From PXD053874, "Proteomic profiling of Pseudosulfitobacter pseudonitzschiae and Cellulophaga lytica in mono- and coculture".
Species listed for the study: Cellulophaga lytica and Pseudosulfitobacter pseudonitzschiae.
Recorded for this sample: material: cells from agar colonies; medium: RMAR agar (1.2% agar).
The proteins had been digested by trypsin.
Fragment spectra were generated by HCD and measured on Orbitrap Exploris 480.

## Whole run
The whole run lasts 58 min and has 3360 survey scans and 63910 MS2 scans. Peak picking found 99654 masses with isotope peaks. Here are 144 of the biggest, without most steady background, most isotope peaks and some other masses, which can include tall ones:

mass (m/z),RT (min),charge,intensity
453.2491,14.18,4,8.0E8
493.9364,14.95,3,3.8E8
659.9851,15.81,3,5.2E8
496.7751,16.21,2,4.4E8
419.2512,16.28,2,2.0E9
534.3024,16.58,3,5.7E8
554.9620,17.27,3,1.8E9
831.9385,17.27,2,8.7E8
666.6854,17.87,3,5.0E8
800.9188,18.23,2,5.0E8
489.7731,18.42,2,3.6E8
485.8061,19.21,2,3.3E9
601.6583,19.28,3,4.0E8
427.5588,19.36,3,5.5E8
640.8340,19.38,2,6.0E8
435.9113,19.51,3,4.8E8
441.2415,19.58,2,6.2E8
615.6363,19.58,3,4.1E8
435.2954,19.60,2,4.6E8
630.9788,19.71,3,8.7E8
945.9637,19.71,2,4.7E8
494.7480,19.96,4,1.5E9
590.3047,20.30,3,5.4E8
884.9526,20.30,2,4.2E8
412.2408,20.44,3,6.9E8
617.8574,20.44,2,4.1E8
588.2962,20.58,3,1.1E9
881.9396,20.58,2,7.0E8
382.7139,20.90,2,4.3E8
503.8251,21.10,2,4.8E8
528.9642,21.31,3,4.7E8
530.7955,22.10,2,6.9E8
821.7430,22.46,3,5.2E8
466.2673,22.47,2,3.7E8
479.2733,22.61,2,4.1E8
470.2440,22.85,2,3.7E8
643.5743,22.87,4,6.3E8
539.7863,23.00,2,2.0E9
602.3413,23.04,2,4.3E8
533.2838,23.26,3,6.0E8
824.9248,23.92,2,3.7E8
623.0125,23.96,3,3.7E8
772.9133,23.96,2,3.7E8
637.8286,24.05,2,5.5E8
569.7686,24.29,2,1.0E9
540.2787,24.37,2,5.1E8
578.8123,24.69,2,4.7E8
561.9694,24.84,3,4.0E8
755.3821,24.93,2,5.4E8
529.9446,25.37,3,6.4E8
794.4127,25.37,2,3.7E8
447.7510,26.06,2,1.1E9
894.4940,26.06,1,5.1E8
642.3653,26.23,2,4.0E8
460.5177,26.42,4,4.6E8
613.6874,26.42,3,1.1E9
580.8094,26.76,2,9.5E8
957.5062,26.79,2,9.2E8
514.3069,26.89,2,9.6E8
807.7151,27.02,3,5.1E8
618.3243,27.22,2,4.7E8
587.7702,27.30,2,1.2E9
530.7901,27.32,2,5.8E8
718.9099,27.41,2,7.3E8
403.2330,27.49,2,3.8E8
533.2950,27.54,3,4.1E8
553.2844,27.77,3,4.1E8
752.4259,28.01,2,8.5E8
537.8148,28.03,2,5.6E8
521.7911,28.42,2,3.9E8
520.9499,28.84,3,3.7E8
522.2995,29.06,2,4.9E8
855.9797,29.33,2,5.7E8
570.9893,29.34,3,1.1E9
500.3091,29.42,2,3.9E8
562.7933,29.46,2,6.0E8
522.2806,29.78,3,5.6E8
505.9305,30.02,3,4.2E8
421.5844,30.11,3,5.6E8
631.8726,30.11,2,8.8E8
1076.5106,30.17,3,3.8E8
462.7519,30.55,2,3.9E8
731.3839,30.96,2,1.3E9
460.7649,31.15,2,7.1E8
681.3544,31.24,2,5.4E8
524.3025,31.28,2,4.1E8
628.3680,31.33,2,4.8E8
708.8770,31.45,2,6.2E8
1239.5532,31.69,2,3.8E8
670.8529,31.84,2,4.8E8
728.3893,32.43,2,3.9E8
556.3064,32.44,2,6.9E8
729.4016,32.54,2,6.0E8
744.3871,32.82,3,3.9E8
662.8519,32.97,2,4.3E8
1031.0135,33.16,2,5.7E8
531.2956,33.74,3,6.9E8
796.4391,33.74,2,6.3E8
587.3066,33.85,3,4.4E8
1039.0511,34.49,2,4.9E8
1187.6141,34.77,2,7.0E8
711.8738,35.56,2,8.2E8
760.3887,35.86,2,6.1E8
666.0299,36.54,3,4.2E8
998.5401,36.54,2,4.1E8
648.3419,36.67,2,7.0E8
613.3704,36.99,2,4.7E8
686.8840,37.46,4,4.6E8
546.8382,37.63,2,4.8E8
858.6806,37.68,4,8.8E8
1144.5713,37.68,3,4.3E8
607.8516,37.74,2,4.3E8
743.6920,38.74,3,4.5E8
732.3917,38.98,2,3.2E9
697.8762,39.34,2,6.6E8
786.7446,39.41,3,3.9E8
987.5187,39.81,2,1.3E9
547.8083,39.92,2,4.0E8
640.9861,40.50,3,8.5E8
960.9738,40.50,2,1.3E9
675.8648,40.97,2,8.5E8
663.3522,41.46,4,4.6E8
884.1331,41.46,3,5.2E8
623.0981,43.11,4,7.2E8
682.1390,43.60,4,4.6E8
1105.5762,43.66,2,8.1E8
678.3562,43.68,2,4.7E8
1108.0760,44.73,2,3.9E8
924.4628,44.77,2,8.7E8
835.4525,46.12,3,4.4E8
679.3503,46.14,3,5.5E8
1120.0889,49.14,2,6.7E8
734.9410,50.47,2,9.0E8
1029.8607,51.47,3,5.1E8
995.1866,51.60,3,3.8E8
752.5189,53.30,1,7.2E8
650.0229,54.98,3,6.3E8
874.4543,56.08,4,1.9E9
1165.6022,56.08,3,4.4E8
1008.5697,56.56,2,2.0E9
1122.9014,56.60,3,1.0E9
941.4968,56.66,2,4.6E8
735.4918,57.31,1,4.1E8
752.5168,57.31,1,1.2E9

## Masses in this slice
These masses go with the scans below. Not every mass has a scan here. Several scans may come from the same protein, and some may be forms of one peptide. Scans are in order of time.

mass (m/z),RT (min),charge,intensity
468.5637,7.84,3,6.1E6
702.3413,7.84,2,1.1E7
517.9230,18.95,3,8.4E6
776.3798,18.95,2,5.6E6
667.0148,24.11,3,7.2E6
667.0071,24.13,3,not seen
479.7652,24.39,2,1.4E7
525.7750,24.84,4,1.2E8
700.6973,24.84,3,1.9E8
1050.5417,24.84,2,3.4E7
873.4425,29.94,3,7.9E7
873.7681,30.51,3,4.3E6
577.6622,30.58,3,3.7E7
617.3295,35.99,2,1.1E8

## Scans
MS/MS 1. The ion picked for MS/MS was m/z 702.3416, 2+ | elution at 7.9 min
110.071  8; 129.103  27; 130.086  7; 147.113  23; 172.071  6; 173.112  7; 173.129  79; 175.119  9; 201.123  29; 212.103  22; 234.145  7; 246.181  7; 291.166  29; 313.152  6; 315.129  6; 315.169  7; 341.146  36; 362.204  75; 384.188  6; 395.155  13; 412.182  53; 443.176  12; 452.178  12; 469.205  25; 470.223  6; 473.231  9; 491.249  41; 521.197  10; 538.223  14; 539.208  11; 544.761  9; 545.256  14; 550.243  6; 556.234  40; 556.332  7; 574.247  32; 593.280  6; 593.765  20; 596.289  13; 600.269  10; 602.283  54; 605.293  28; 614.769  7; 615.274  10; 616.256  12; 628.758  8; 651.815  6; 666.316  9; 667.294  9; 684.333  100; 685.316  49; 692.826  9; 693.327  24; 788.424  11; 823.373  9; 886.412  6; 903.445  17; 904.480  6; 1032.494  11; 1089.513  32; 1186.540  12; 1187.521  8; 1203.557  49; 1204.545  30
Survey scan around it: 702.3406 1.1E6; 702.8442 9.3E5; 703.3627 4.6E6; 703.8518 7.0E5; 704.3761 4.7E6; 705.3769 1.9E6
Annotated peaks: 129.103: y1-H2O; 130.086: y1-NH3; 147.113: y1; 173.129: a2; 201.123: b2; 246.181: y2; 315.169: b3; 545.256: y10++; 593.280: y11-H2O++; 593.765: y11-NH3++; 602.283: y11++; 616.256: b6; 651.815: y12++; 693.327: prec-H2O++; 788.424: y7; 903.445: y8; 1032.494: y9; 1089.513: y10; 1186.540: y11-NH3; 1203.557: y11
Peptide: TVNGEDNEGNKVK, probability 0.99
From: DNA-directed RNA polymerase subunit beta' (rpoC, F0RA29)

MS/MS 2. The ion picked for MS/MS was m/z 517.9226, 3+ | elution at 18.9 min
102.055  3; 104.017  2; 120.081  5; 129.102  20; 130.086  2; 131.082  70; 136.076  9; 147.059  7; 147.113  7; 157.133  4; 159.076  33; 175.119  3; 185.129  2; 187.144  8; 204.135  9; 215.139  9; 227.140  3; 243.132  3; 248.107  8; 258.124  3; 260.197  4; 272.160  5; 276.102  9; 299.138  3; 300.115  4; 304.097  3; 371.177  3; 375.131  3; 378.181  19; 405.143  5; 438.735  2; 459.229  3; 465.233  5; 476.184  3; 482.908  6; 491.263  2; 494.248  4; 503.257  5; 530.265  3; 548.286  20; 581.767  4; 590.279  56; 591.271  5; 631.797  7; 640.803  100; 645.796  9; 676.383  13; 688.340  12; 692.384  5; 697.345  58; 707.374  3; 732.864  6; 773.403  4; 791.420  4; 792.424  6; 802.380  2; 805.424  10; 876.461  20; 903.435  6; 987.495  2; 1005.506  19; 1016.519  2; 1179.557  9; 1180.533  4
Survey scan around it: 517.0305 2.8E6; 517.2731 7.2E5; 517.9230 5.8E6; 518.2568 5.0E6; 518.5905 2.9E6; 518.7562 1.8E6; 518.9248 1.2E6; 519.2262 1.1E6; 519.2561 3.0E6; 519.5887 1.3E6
Annotated peaks: 102.055: imm(E); 129.102: y1-H2O; 130.086: y1-NH3; 131.082: a2; 147.113: y1; 157.133: int AL-CO; 159.076: b2; 185.129: int AL; 187.144: int LT-CO; 204.135: y2; 215.139: int LT; 248.107: int TC[+71.0371]-CO; 272.160: b3; 276.102: int TC[+71.0371]; 304.097: int C[+71.0371]E; 375.131: int C[+71.0371]EA; 378.181: y3; 405.143: int TC[+71.0371]E; 438.735: y8++; 465.233: y12+++; 476.184: int TC[+71.0371]EA; 491.263: y4; 494.248: y9-H2O++; 503.257: y9++; 548.286: y5; 581.767: y10-NH3++; 590.279: y10++; 631.797: y11-H2O++; 640.803: y11++; 676.383: y6; 688.340: y12-H2O++; 697.345: y12++; 732.864: y13++; 805.424: y7; 876.461: y8; 987.495: y9-H2O; 1005.506: y9; 1179.557: y10
Peptide: SALTC[+71.0371]EAEKGIC[+71.0371]GK, probability 0.90
From: DNA-directed RNA polymerase subunit beta' (rpoC, F0RA29)

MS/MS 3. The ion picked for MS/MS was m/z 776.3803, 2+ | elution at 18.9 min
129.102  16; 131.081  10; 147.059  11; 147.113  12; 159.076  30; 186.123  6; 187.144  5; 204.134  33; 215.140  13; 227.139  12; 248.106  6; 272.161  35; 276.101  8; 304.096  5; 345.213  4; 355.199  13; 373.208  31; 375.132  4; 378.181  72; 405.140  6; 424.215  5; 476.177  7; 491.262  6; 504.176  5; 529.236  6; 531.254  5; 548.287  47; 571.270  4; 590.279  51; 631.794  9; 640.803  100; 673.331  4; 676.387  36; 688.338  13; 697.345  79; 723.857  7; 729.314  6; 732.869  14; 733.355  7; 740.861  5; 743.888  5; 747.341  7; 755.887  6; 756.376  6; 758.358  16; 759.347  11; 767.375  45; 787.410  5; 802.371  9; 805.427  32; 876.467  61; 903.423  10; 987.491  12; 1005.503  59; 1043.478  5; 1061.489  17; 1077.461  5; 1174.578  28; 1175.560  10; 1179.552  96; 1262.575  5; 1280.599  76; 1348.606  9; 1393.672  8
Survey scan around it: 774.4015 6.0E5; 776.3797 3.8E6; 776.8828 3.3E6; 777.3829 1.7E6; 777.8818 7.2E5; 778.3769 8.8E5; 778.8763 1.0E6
Same neutral mass as scan 2, at another charge and at about the same time. Shared peaks include that scan's y7, y8, y9, y10, y10++, y11++, y12++ and y13++.
Annotated peaks: 129.102: y1-H2O; 131.081: a2; 147.113: y1; 159.076: b2; 186.123: y2-H2O; 187.144: int LT-CO; 204.134: y2; 215.140: int LT; 248.106: int TC[+71.0371]-CO; 272.161: b3; 276.101: int TC[+71.0371]; 304.096: int C[+71.0371]E; 345.213: a4; 355.199: b4-H2O; 373.208: b4; 375.132: int C[+71.0371]EA; 378.181: y3; 491.262: y4; 504.176: int C[+71.0371]EAE; 531.254: b10++; 548.287: y5; 590.279: y10++; 631.794: y11-H2O++; 640.803: y11++; 676.387: y6; 688.338: y12-H2O++; 697.345: y12++; 723.857: y13-H2O++; 732.869: y13++; 747.341: b7; 767.375: prec-H2O++; 787.410: y7-H2O; 805.427: y7; 876.467: y8; 987.491: y9-H2O; 1005.503: y9; 1043.478: b10-H2O; 1061.489: b10; 1174.578: b11; 1179.552: y10; 1280.599: y11; 1393.672: y12
Peptide: SALTC[+71.0371]EAEKGIC[+71.0371]GK, probability 0.90
From: DNA-directed RNA polymerase subunit beta' (rpoC, F0RA29)

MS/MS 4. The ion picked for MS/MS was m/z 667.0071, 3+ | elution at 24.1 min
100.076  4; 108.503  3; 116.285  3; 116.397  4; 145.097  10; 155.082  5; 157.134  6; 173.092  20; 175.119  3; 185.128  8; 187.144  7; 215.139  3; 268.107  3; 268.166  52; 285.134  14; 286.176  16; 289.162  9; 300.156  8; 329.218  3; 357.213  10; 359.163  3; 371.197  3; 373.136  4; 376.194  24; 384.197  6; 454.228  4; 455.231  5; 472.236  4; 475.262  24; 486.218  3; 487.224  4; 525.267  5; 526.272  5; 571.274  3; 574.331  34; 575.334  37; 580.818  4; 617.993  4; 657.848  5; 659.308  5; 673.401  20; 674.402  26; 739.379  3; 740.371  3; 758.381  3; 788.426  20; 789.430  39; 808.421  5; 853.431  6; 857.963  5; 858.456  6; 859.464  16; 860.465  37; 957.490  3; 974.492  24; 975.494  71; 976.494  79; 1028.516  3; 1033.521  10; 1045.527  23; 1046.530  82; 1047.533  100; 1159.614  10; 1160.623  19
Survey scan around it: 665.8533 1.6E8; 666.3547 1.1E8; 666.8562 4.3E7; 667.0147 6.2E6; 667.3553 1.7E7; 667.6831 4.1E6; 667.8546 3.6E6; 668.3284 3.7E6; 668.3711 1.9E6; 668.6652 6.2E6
Annotated peaks: none
Peptide: unassigned

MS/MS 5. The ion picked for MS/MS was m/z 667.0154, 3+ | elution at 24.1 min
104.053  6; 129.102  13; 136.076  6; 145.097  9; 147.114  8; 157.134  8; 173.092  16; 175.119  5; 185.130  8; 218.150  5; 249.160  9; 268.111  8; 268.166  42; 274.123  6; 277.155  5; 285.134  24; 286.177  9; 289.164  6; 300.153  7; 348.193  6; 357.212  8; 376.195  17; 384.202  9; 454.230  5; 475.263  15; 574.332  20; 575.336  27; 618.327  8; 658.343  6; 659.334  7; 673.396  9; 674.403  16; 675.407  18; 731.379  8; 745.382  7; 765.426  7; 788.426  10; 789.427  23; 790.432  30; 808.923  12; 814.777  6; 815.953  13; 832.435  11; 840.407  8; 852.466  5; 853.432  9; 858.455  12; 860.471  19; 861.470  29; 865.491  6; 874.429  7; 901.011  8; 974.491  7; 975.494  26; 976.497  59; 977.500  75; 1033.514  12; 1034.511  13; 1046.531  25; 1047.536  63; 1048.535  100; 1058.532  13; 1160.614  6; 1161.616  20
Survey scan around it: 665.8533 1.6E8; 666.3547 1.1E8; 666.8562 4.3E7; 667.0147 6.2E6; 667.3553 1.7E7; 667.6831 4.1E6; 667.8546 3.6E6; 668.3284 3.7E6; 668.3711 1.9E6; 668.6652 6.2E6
Annotated peaks: 129.102: y1-H2O; 147.114: y1; 218.150: y2; 285.134: b2; 286.177: y5-NH3++; 384.202: b3; 659.334: y12++; 853.432: b9; 1033.514: y9; 1034.511: y9 isotope
Peptide: FHVGGIAGNISEDNKLEAK, probability 0.90
From: DNA-directed RNA polymerase subunit beta' (rpoC, F0RA29)

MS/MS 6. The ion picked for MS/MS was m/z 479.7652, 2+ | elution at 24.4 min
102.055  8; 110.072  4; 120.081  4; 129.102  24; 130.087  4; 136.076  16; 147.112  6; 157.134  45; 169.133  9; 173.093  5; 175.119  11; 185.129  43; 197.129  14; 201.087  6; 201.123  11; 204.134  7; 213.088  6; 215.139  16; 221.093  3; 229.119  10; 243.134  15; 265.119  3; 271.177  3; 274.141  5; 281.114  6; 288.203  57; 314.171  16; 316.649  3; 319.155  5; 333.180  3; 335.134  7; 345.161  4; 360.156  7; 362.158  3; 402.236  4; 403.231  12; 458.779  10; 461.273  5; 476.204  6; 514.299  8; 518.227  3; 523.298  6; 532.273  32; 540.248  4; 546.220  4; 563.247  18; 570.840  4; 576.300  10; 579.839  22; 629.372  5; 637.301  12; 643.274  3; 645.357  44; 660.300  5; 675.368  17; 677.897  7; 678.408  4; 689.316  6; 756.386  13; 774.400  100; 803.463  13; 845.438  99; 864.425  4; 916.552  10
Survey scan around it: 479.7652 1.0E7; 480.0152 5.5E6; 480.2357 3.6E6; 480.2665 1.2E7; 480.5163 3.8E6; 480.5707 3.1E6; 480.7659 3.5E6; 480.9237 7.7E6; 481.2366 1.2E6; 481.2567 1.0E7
Annotated peaks: 102.055: imm(E); 157.134: a2; 173.093: int AE-CO; 175.119: y1; 185.129: b2; 201.087: int AE; 201.123: int DL-CO; 215.139: int EI-CO; 229.119: int DL; 243.134: int EI; 271.177: y2-NH3; 288.203: y2; 314.171: b3; 403.231: y3; 532.273: y4; 645.357: y5; 756.386: y6-H2O; 774.400: y6; 845.438: y7
Peptide: IAEIEDLR, probability 0.99
From: DNA-directed RNA polymerase subunit beta' (rpoC, F0RA29)

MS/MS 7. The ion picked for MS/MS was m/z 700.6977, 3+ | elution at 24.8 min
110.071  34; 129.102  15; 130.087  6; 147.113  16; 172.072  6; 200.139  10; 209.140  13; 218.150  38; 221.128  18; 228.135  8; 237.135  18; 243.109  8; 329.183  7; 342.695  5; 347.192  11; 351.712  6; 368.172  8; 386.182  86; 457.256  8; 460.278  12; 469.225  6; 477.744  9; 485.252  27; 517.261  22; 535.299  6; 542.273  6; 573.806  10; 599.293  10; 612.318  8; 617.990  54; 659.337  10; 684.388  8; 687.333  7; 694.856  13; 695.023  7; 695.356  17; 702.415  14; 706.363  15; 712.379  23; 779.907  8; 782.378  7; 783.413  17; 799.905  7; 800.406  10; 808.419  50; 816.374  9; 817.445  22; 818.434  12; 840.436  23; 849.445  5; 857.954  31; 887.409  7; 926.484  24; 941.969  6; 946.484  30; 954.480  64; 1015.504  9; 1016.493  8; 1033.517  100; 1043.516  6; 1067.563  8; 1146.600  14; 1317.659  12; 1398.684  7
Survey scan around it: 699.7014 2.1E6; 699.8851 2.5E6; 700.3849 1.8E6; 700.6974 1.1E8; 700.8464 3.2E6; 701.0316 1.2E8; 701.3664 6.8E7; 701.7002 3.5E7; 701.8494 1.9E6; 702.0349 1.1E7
Relative to scan 5, this peptide measures about 101.05 Da heavier. Shared peaks include scan 5's y1, y2, y9 and y12++. Shifted by that mass: scan 5's b2 to 386.182 (b3 here), b3 to 485.252 (b4 here), b9 to 954.480 (b10 here).
Annotated peaks: 110.071: imm(H); 129.102: y1-H2O; 130.087: y1-NH3; 147.113: y1; 172.072: int GN; 200.139: y2-H2O; 209.140: int HV-CO; 218.150: y2; 221.128: a2; 228.135: int NI; 237.135: int HV; 243.109: int AGN; 329.183: y3-H2O; 347.192: y3; 351.712: y6++; 368.172: b3-H2O; 386.182: b3; 457.256: a4; 460.278: y4; 469.225: b10-NH3++; 477.744: b10++; 485.252: b4; 517.261: y9++; 542.273: b5; 573.806: y10++; 599.293: b6; 617.990: y18+++; 659.337: y12++; 684.388: a7; 694.856: y13++; 695.023: prec-NH3+++; 695.356: y13++ isotope; 702.415: y6; 712.379: b7; 779.907: y15++; 783.413: b8; 799.905: y16-NH3++; 800.406: y16-NH3++ isotope; 808.419: y16++; 817.445: y7; 840.436: b9; 849.445: y17-NH3++; 857.954: y17++; 926.484: y18++; 941.969: b18++; 946.484: y8; 954.480: b10; 1015.504: y9-H2O; 1016.493: y9-NH3; 1033.517: y9; 1067.563: b11; 1146.600: y10; 1317.659: y12
Peptide: TFHVGGIAGNISEDNKLEAK, probability 0.99
From: DNA-directed RNA polymerase subunit beta' (rpoC, F0RA29)

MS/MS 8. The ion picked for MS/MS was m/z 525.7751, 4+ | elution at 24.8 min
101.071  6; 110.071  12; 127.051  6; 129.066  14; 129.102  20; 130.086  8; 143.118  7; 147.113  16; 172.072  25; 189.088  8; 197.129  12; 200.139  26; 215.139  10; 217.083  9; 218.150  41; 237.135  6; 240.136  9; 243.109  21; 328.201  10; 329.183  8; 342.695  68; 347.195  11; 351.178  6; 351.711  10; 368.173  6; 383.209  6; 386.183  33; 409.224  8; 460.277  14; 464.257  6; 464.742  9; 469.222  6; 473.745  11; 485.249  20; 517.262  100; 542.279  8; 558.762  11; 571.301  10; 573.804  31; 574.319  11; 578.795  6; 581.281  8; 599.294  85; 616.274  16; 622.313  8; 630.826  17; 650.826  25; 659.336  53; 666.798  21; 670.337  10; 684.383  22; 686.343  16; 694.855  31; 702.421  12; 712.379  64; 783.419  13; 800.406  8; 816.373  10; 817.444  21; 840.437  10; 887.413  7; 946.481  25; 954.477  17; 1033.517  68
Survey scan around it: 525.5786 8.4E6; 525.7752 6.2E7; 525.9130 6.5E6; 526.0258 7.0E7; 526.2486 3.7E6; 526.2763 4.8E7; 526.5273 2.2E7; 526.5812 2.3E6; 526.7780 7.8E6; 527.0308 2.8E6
The same neutral mass as scan 7, in a different charge state and at about the same time. The peaks in common include that scan's y6++, y7, y8, y9, y9++, y10++, y12++ and y13++.
Annotated peaks: 101.071: int AG-CO; 110.071: imm(H); 129.066: int AG; 129.102: y1-H2O; 130.086: y1-NH3; 147.113: y1; 172.072: int GN; 189.088: int SE-CO; 200.139: y2-H2O; 217.083: int SE; 218.150: y2; 237.135: int HV; 243.109: int AGN; 329.183: y3-H2O; 347.195: y3; 351.178: int HVGG; 351.711: y6++; 368.173: b3-H2O; 383.209: b8-H2O++; 386.183: b3; 409.224: y7++; 460.277: y4; 464.742: y8-H2O++; 473.745: y8++; 485.249: b4; 517.262: y9++; 571.301: a6; 573.804: y10++; 581.281: b6-H2O; 599.294: b6; 622.313: y11-NH3++; 630.826: y11++; 650.826: y12-NH3++; 659.336: y12++; 684.383: a7; 686.343: y13-NH3++; 694.855: y13++; 702.421: y6; 712.379: b7; 783.419: b8; 817.444: y7; 840.437: b9; 946.481: y8; 954.477: b10; 1033.517: y9
Peptide: TFHVGGIAGNISEDNKLEAK, probability 0.99
From: DNA-directed RNA polymerase subunit beta' (rpoC, F0RA29)

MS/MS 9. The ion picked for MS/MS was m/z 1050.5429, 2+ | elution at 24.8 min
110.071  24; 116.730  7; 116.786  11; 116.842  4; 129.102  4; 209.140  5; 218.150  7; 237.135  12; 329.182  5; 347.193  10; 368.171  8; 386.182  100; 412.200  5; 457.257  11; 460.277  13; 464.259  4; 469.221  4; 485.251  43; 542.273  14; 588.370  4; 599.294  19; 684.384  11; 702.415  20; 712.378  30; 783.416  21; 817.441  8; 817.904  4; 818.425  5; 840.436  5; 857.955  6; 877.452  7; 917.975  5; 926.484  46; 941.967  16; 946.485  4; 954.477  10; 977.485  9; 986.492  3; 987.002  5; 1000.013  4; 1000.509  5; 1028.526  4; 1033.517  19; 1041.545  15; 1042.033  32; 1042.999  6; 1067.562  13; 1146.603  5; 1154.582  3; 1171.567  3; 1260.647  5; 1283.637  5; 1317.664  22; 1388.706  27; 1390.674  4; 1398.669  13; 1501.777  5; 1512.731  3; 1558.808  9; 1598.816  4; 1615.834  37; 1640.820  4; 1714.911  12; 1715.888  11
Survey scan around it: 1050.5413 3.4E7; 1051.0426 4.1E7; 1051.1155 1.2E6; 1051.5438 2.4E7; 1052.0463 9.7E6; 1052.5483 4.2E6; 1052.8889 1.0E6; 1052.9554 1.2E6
Same neutral mass as scan 7, in a different charge state and at about the same time. The peaks in common include scan 7's y6, y7, y8, y9, y10, y12, y17++ and y18++.
Annotated peaks: 110.071: imm(H); 129.102: y1-H2O; 209.140: int HV-CO; 218.150: y2; 237.135: int HV; 329.182: y3-H2O; 347.193: y3; 368.171: b3-H2O; 386.182: b3; 457.257: a4; 460.277: y4; 485.251: b4; 542.273: b5; 588.370: y5; 599.294: b6; 684.384: a7; 702.415: y6; 712.378: b7; 783.416: b8; 817.441: y7; 840.436: b9; 857.955: y17++; 877.452: b17++; 917.975: y18-NH3++; 926.484: y18++; 941.967: b18++; 946.485: y8; 954.477: b10; 977.485: b19++; 1000.013: y19++; 1000.509: y19++ isotope; 1033.517: y9; 1041.545: prec-H2O++; 1042.033: prec-NH3++; 1067.562: b11; 1146.603: y10; 1154.582: b12; 1260.647: y11; 1283.637: b13; 1317.664: y12; 1388.706: y13; 1398.669: b14; 1501.777: y14; 1558.808: y15; 1598.816: y16-NH3; 1615.834: y16; 1640.820: b16; 1714.911: y17
Peptide: TFHVGGIAGNISEDNKLEAK, probability 0.99
From: DNA-directed RNA polymerase subunit beta' (rpoC, F0RA29)

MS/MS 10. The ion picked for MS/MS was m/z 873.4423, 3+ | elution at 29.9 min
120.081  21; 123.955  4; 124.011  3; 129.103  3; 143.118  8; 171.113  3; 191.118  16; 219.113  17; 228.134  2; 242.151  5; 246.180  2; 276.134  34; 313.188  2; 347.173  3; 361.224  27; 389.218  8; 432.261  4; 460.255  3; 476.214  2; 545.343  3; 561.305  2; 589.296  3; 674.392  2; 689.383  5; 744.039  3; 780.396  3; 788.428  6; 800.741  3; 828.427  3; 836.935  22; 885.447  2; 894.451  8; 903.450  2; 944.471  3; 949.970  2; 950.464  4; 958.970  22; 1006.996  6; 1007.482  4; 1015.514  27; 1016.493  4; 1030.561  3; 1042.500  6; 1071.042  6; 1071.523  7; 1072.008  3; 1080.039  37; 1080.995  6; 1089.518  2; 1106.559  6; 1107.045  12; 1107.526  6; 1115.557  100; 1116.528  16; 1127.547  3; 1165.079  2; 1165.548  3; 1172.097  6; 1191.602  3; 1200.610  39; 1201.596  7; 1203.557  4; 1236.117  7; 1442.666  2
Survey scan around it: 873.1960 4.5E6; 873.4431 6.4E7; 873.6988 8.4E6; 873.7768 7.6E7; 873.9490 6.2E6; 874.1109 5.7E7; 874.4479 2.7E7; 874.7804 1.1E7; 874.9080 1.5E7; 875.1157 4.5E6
Against scan 1, the neutral mass is about 1214.64 Da heavier. Shared peaks include that scan's y2, y7, y8, y10 and y11.
Annotated peaks: 120.081: imm(F); 129.103: y1-H2O; 143.118: int GI-CO; 171.113: int GI; 191.118: a2; 219.113: b2; 242.151: int AGI; 246.180: y2; 276.134: b3; 313.188: int AGIA; 361.224: a4; 389.218: b4; 432.261: a5; 460.255: b5; 545.343: y5; 561.305: a6; 589.296: b6; 674.392: y6; 780.396: y14++; 788.428: y7; 800.741: y22+++; 828.427: y15-NH3++; 836.935: y15++; 885.447: y8-H2O; 894.451: y16++; 903.450: y8; 949.970: y17-H2O++; 950.464: y17-NH3++; 958.970: y17++; 1006.996: y18-NH3++; 1015.514: y18++; 1071.042: y19-H2O++; 1071.523: y10-H2O; 1080.039: y19++; 1089.518: y10; 1106.559: y20-H2O++; 1107.045: y20-NH3++; 1115.557: y20++; 1172.097: y21++; 1191.602: y22-H2O++; 1200.610: y22++; 1203.557: y11; 1236.117: y23++
Peptide: FAGIAEIEDLRTVNGEDNEGNKVK, probability 0.99
From: DNA-directed RNA polymerase subunit beta' (rpoC, F0RA29)

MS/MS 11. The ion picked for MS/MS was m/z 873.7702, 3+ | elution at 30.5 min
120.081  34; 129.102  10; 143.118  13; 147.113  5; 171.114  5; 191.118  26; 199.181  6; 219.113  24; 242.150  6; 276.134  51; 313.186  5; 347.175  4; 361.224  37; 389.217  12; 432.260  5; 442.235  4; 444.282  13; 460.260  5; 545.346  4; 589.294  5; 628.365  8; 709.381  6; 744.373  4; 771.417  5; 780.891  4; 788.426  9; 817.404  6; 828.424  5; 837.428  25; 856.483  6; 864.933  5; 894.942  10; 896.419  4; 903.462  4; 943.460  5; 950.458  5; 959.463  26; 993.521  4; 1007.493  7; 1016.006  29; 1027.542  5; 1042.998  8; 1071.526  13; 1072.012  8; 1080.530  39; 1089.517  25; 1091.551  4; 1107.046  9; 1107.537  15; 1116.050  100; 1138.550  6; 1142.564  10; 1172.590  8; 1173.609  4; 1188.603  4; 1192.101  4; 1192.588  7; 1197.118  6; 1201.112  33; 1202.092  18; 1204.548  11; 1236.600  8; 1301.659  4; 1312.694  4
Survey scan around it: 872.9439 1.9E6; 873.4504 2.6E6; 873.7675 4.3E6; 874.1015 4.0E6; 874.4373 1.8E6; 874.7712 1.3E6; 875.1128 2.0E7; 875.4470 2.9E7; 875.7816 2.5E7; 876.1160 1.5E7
Relative to scan 10, the neutral mass is about 0.98 Da heavier. Shared peaks include scan 10's b3, b4, b5, b6, y5, y7, y8 and y10. Moved by the same mass, divided by the ion's charge: that scan's y11 to 1204.548, y14++ to 780.891, y15++ to 837.428, y16++ to 894.942, y17++ to 959.463.
Annotated peaks: 120.081: imm(F); 129.102: y1-H2O; 143.118: int GI-CO; 147.113: y1; 171.114: int GI; 191.118: a2; 219.113: b2; 242.150: int AGI; 276.134: b3; 313.186: int AGIA; 361.224: a4; 389.217: b4; 432.260: a5; 460.260: b5; 545.346: y5; 589.294: b6; 780.891: y14++; 788.426: y7; 828.424: y15-H2O++; 837.428: y15++; 894.942: y16++; 903.462: y8; 950.458: y17-H2O++; 959.463: y17++; 1007.493: y18-NH3++; 1016.006: y18++; 1071.526: y10-H2O; 1072.012: y19-NH3++; 1080.530: y19++; 1089.517: y10; 1107.046: y20-H2O++; 1107.537: y20-NH3++; 1116.050: y20++; 1172.590: y21++; 1192.101: y22-H2O++; 1192.588: y22-NH3++; 1201.112: y22++; 1204.548: y11; 1236.600: y23++
Peptide: FAGIAEIEDLRTVN[+0.9840]GEDNEGNKVK, probability 0.99
From: DNA-directed RNA polymerase subunit beta' (rpoC, F0RA29)

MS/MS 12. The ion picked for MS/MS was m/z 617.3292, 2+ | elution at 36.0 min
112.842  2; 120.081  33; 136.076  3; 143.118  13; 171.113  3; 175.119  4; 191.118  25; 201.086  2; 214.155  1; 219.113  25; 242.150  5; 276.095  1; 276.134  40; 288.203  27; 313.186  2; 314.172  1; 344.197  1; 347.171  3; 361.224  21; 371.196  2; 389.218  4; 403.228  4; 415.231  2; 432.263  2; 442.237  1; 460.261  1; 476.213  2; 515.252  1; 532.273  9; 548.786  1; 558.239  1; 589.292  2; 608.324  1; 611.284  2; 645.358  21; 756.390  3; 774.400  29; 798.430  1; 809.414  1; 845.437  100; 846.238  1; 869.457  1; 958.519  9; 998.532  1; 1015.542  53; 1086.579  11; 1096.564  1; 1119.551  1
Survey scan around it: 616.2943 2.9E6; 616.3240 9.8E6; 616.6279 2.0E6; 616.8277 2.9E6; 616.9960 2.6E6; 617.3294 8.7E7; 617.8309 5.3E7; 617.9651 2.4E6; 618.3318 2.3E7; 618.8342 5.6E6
Against scan 6, this peptide measures about 275.13 Da heavier. Recurring here: scan 6's y1, y2, y3, y4, y5, y6 and y7. Shifted by that mass: that scan's b2 to 460.261 (b5 here), b3 to 589.292 (b6 here).
Annotated peaks: 120.081: imm(F); 143.118: int GI-CO; 171.113: int GI; 175.119: y1; 191.118: a2; 201.086: int AE; 219.113: b2; 242.150: int AGI; 276.134: b3; 288.203: y2; 313.186: int AGIA; 314.172: int IAE; 361.224: a4; 389.218: b4; 403.228: y3; 432.263: a5; 460.261: b5; 532.273: y4; 589.292: b6; 608.324: prec-H2O++; 645.358: y5; 756.390: y6-H2O; 774.400: y6; 845.437: y7; 958.519: y8; 1015.542: y9; 1086.579: y10
Peptide: FAGIAEIEDLR, probability 0.99
From: DNA-directed RNA polymerase subunit beta' (rpoC, F0RA29)

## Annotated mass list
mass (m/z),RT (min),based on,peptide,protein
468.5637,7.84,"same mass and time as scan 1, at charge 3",TVNGEDNEGNKVK,rpoC
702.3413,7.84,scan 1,TVNGEDNEGNKVK,rpoC
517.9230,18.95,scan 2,SALTC[+71.0371]EAEKGIC[+71.0371]GK,rpoC
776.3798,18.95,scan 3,SALTC[+71.0371]EAEKGIC[+71.0371]GK,rpoC
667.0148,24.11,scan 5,FHVGGIAGNISEDNKLEAK,rpoC
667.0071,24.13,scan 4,unknown,-
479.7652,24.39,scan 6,IAEIEDLR,rpoC
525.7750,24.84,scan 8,TFHVGGIAGNISEDNKLEAK,rpoC
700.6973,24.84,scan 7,TFHVGGIAGNISEDNKLEAK,rpoC
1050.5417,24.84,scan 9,TFHVGGIAGNISEDNKLEAK,rpoC
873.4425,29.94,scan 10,FAGIAEIEDLRTVNGEDNEGNKVK,rpoC
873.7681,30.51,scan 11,FAGIAEIEDLRTVN[+0.9840]GEDNEGNKVK,rpoC
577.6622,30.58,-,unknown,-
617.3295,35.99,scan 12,FAGIAEIEDLR,rpoC

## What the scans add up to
- Scans 1, 2, 3, 5, 6, 7, 8, 9, 10, 11 and 12: 7 peptides of DNA-directed RNA polymerase subunit beta' (rpoC, F0RA29). These scans cover residues 895-908 and 945-988 of its 1432 residues.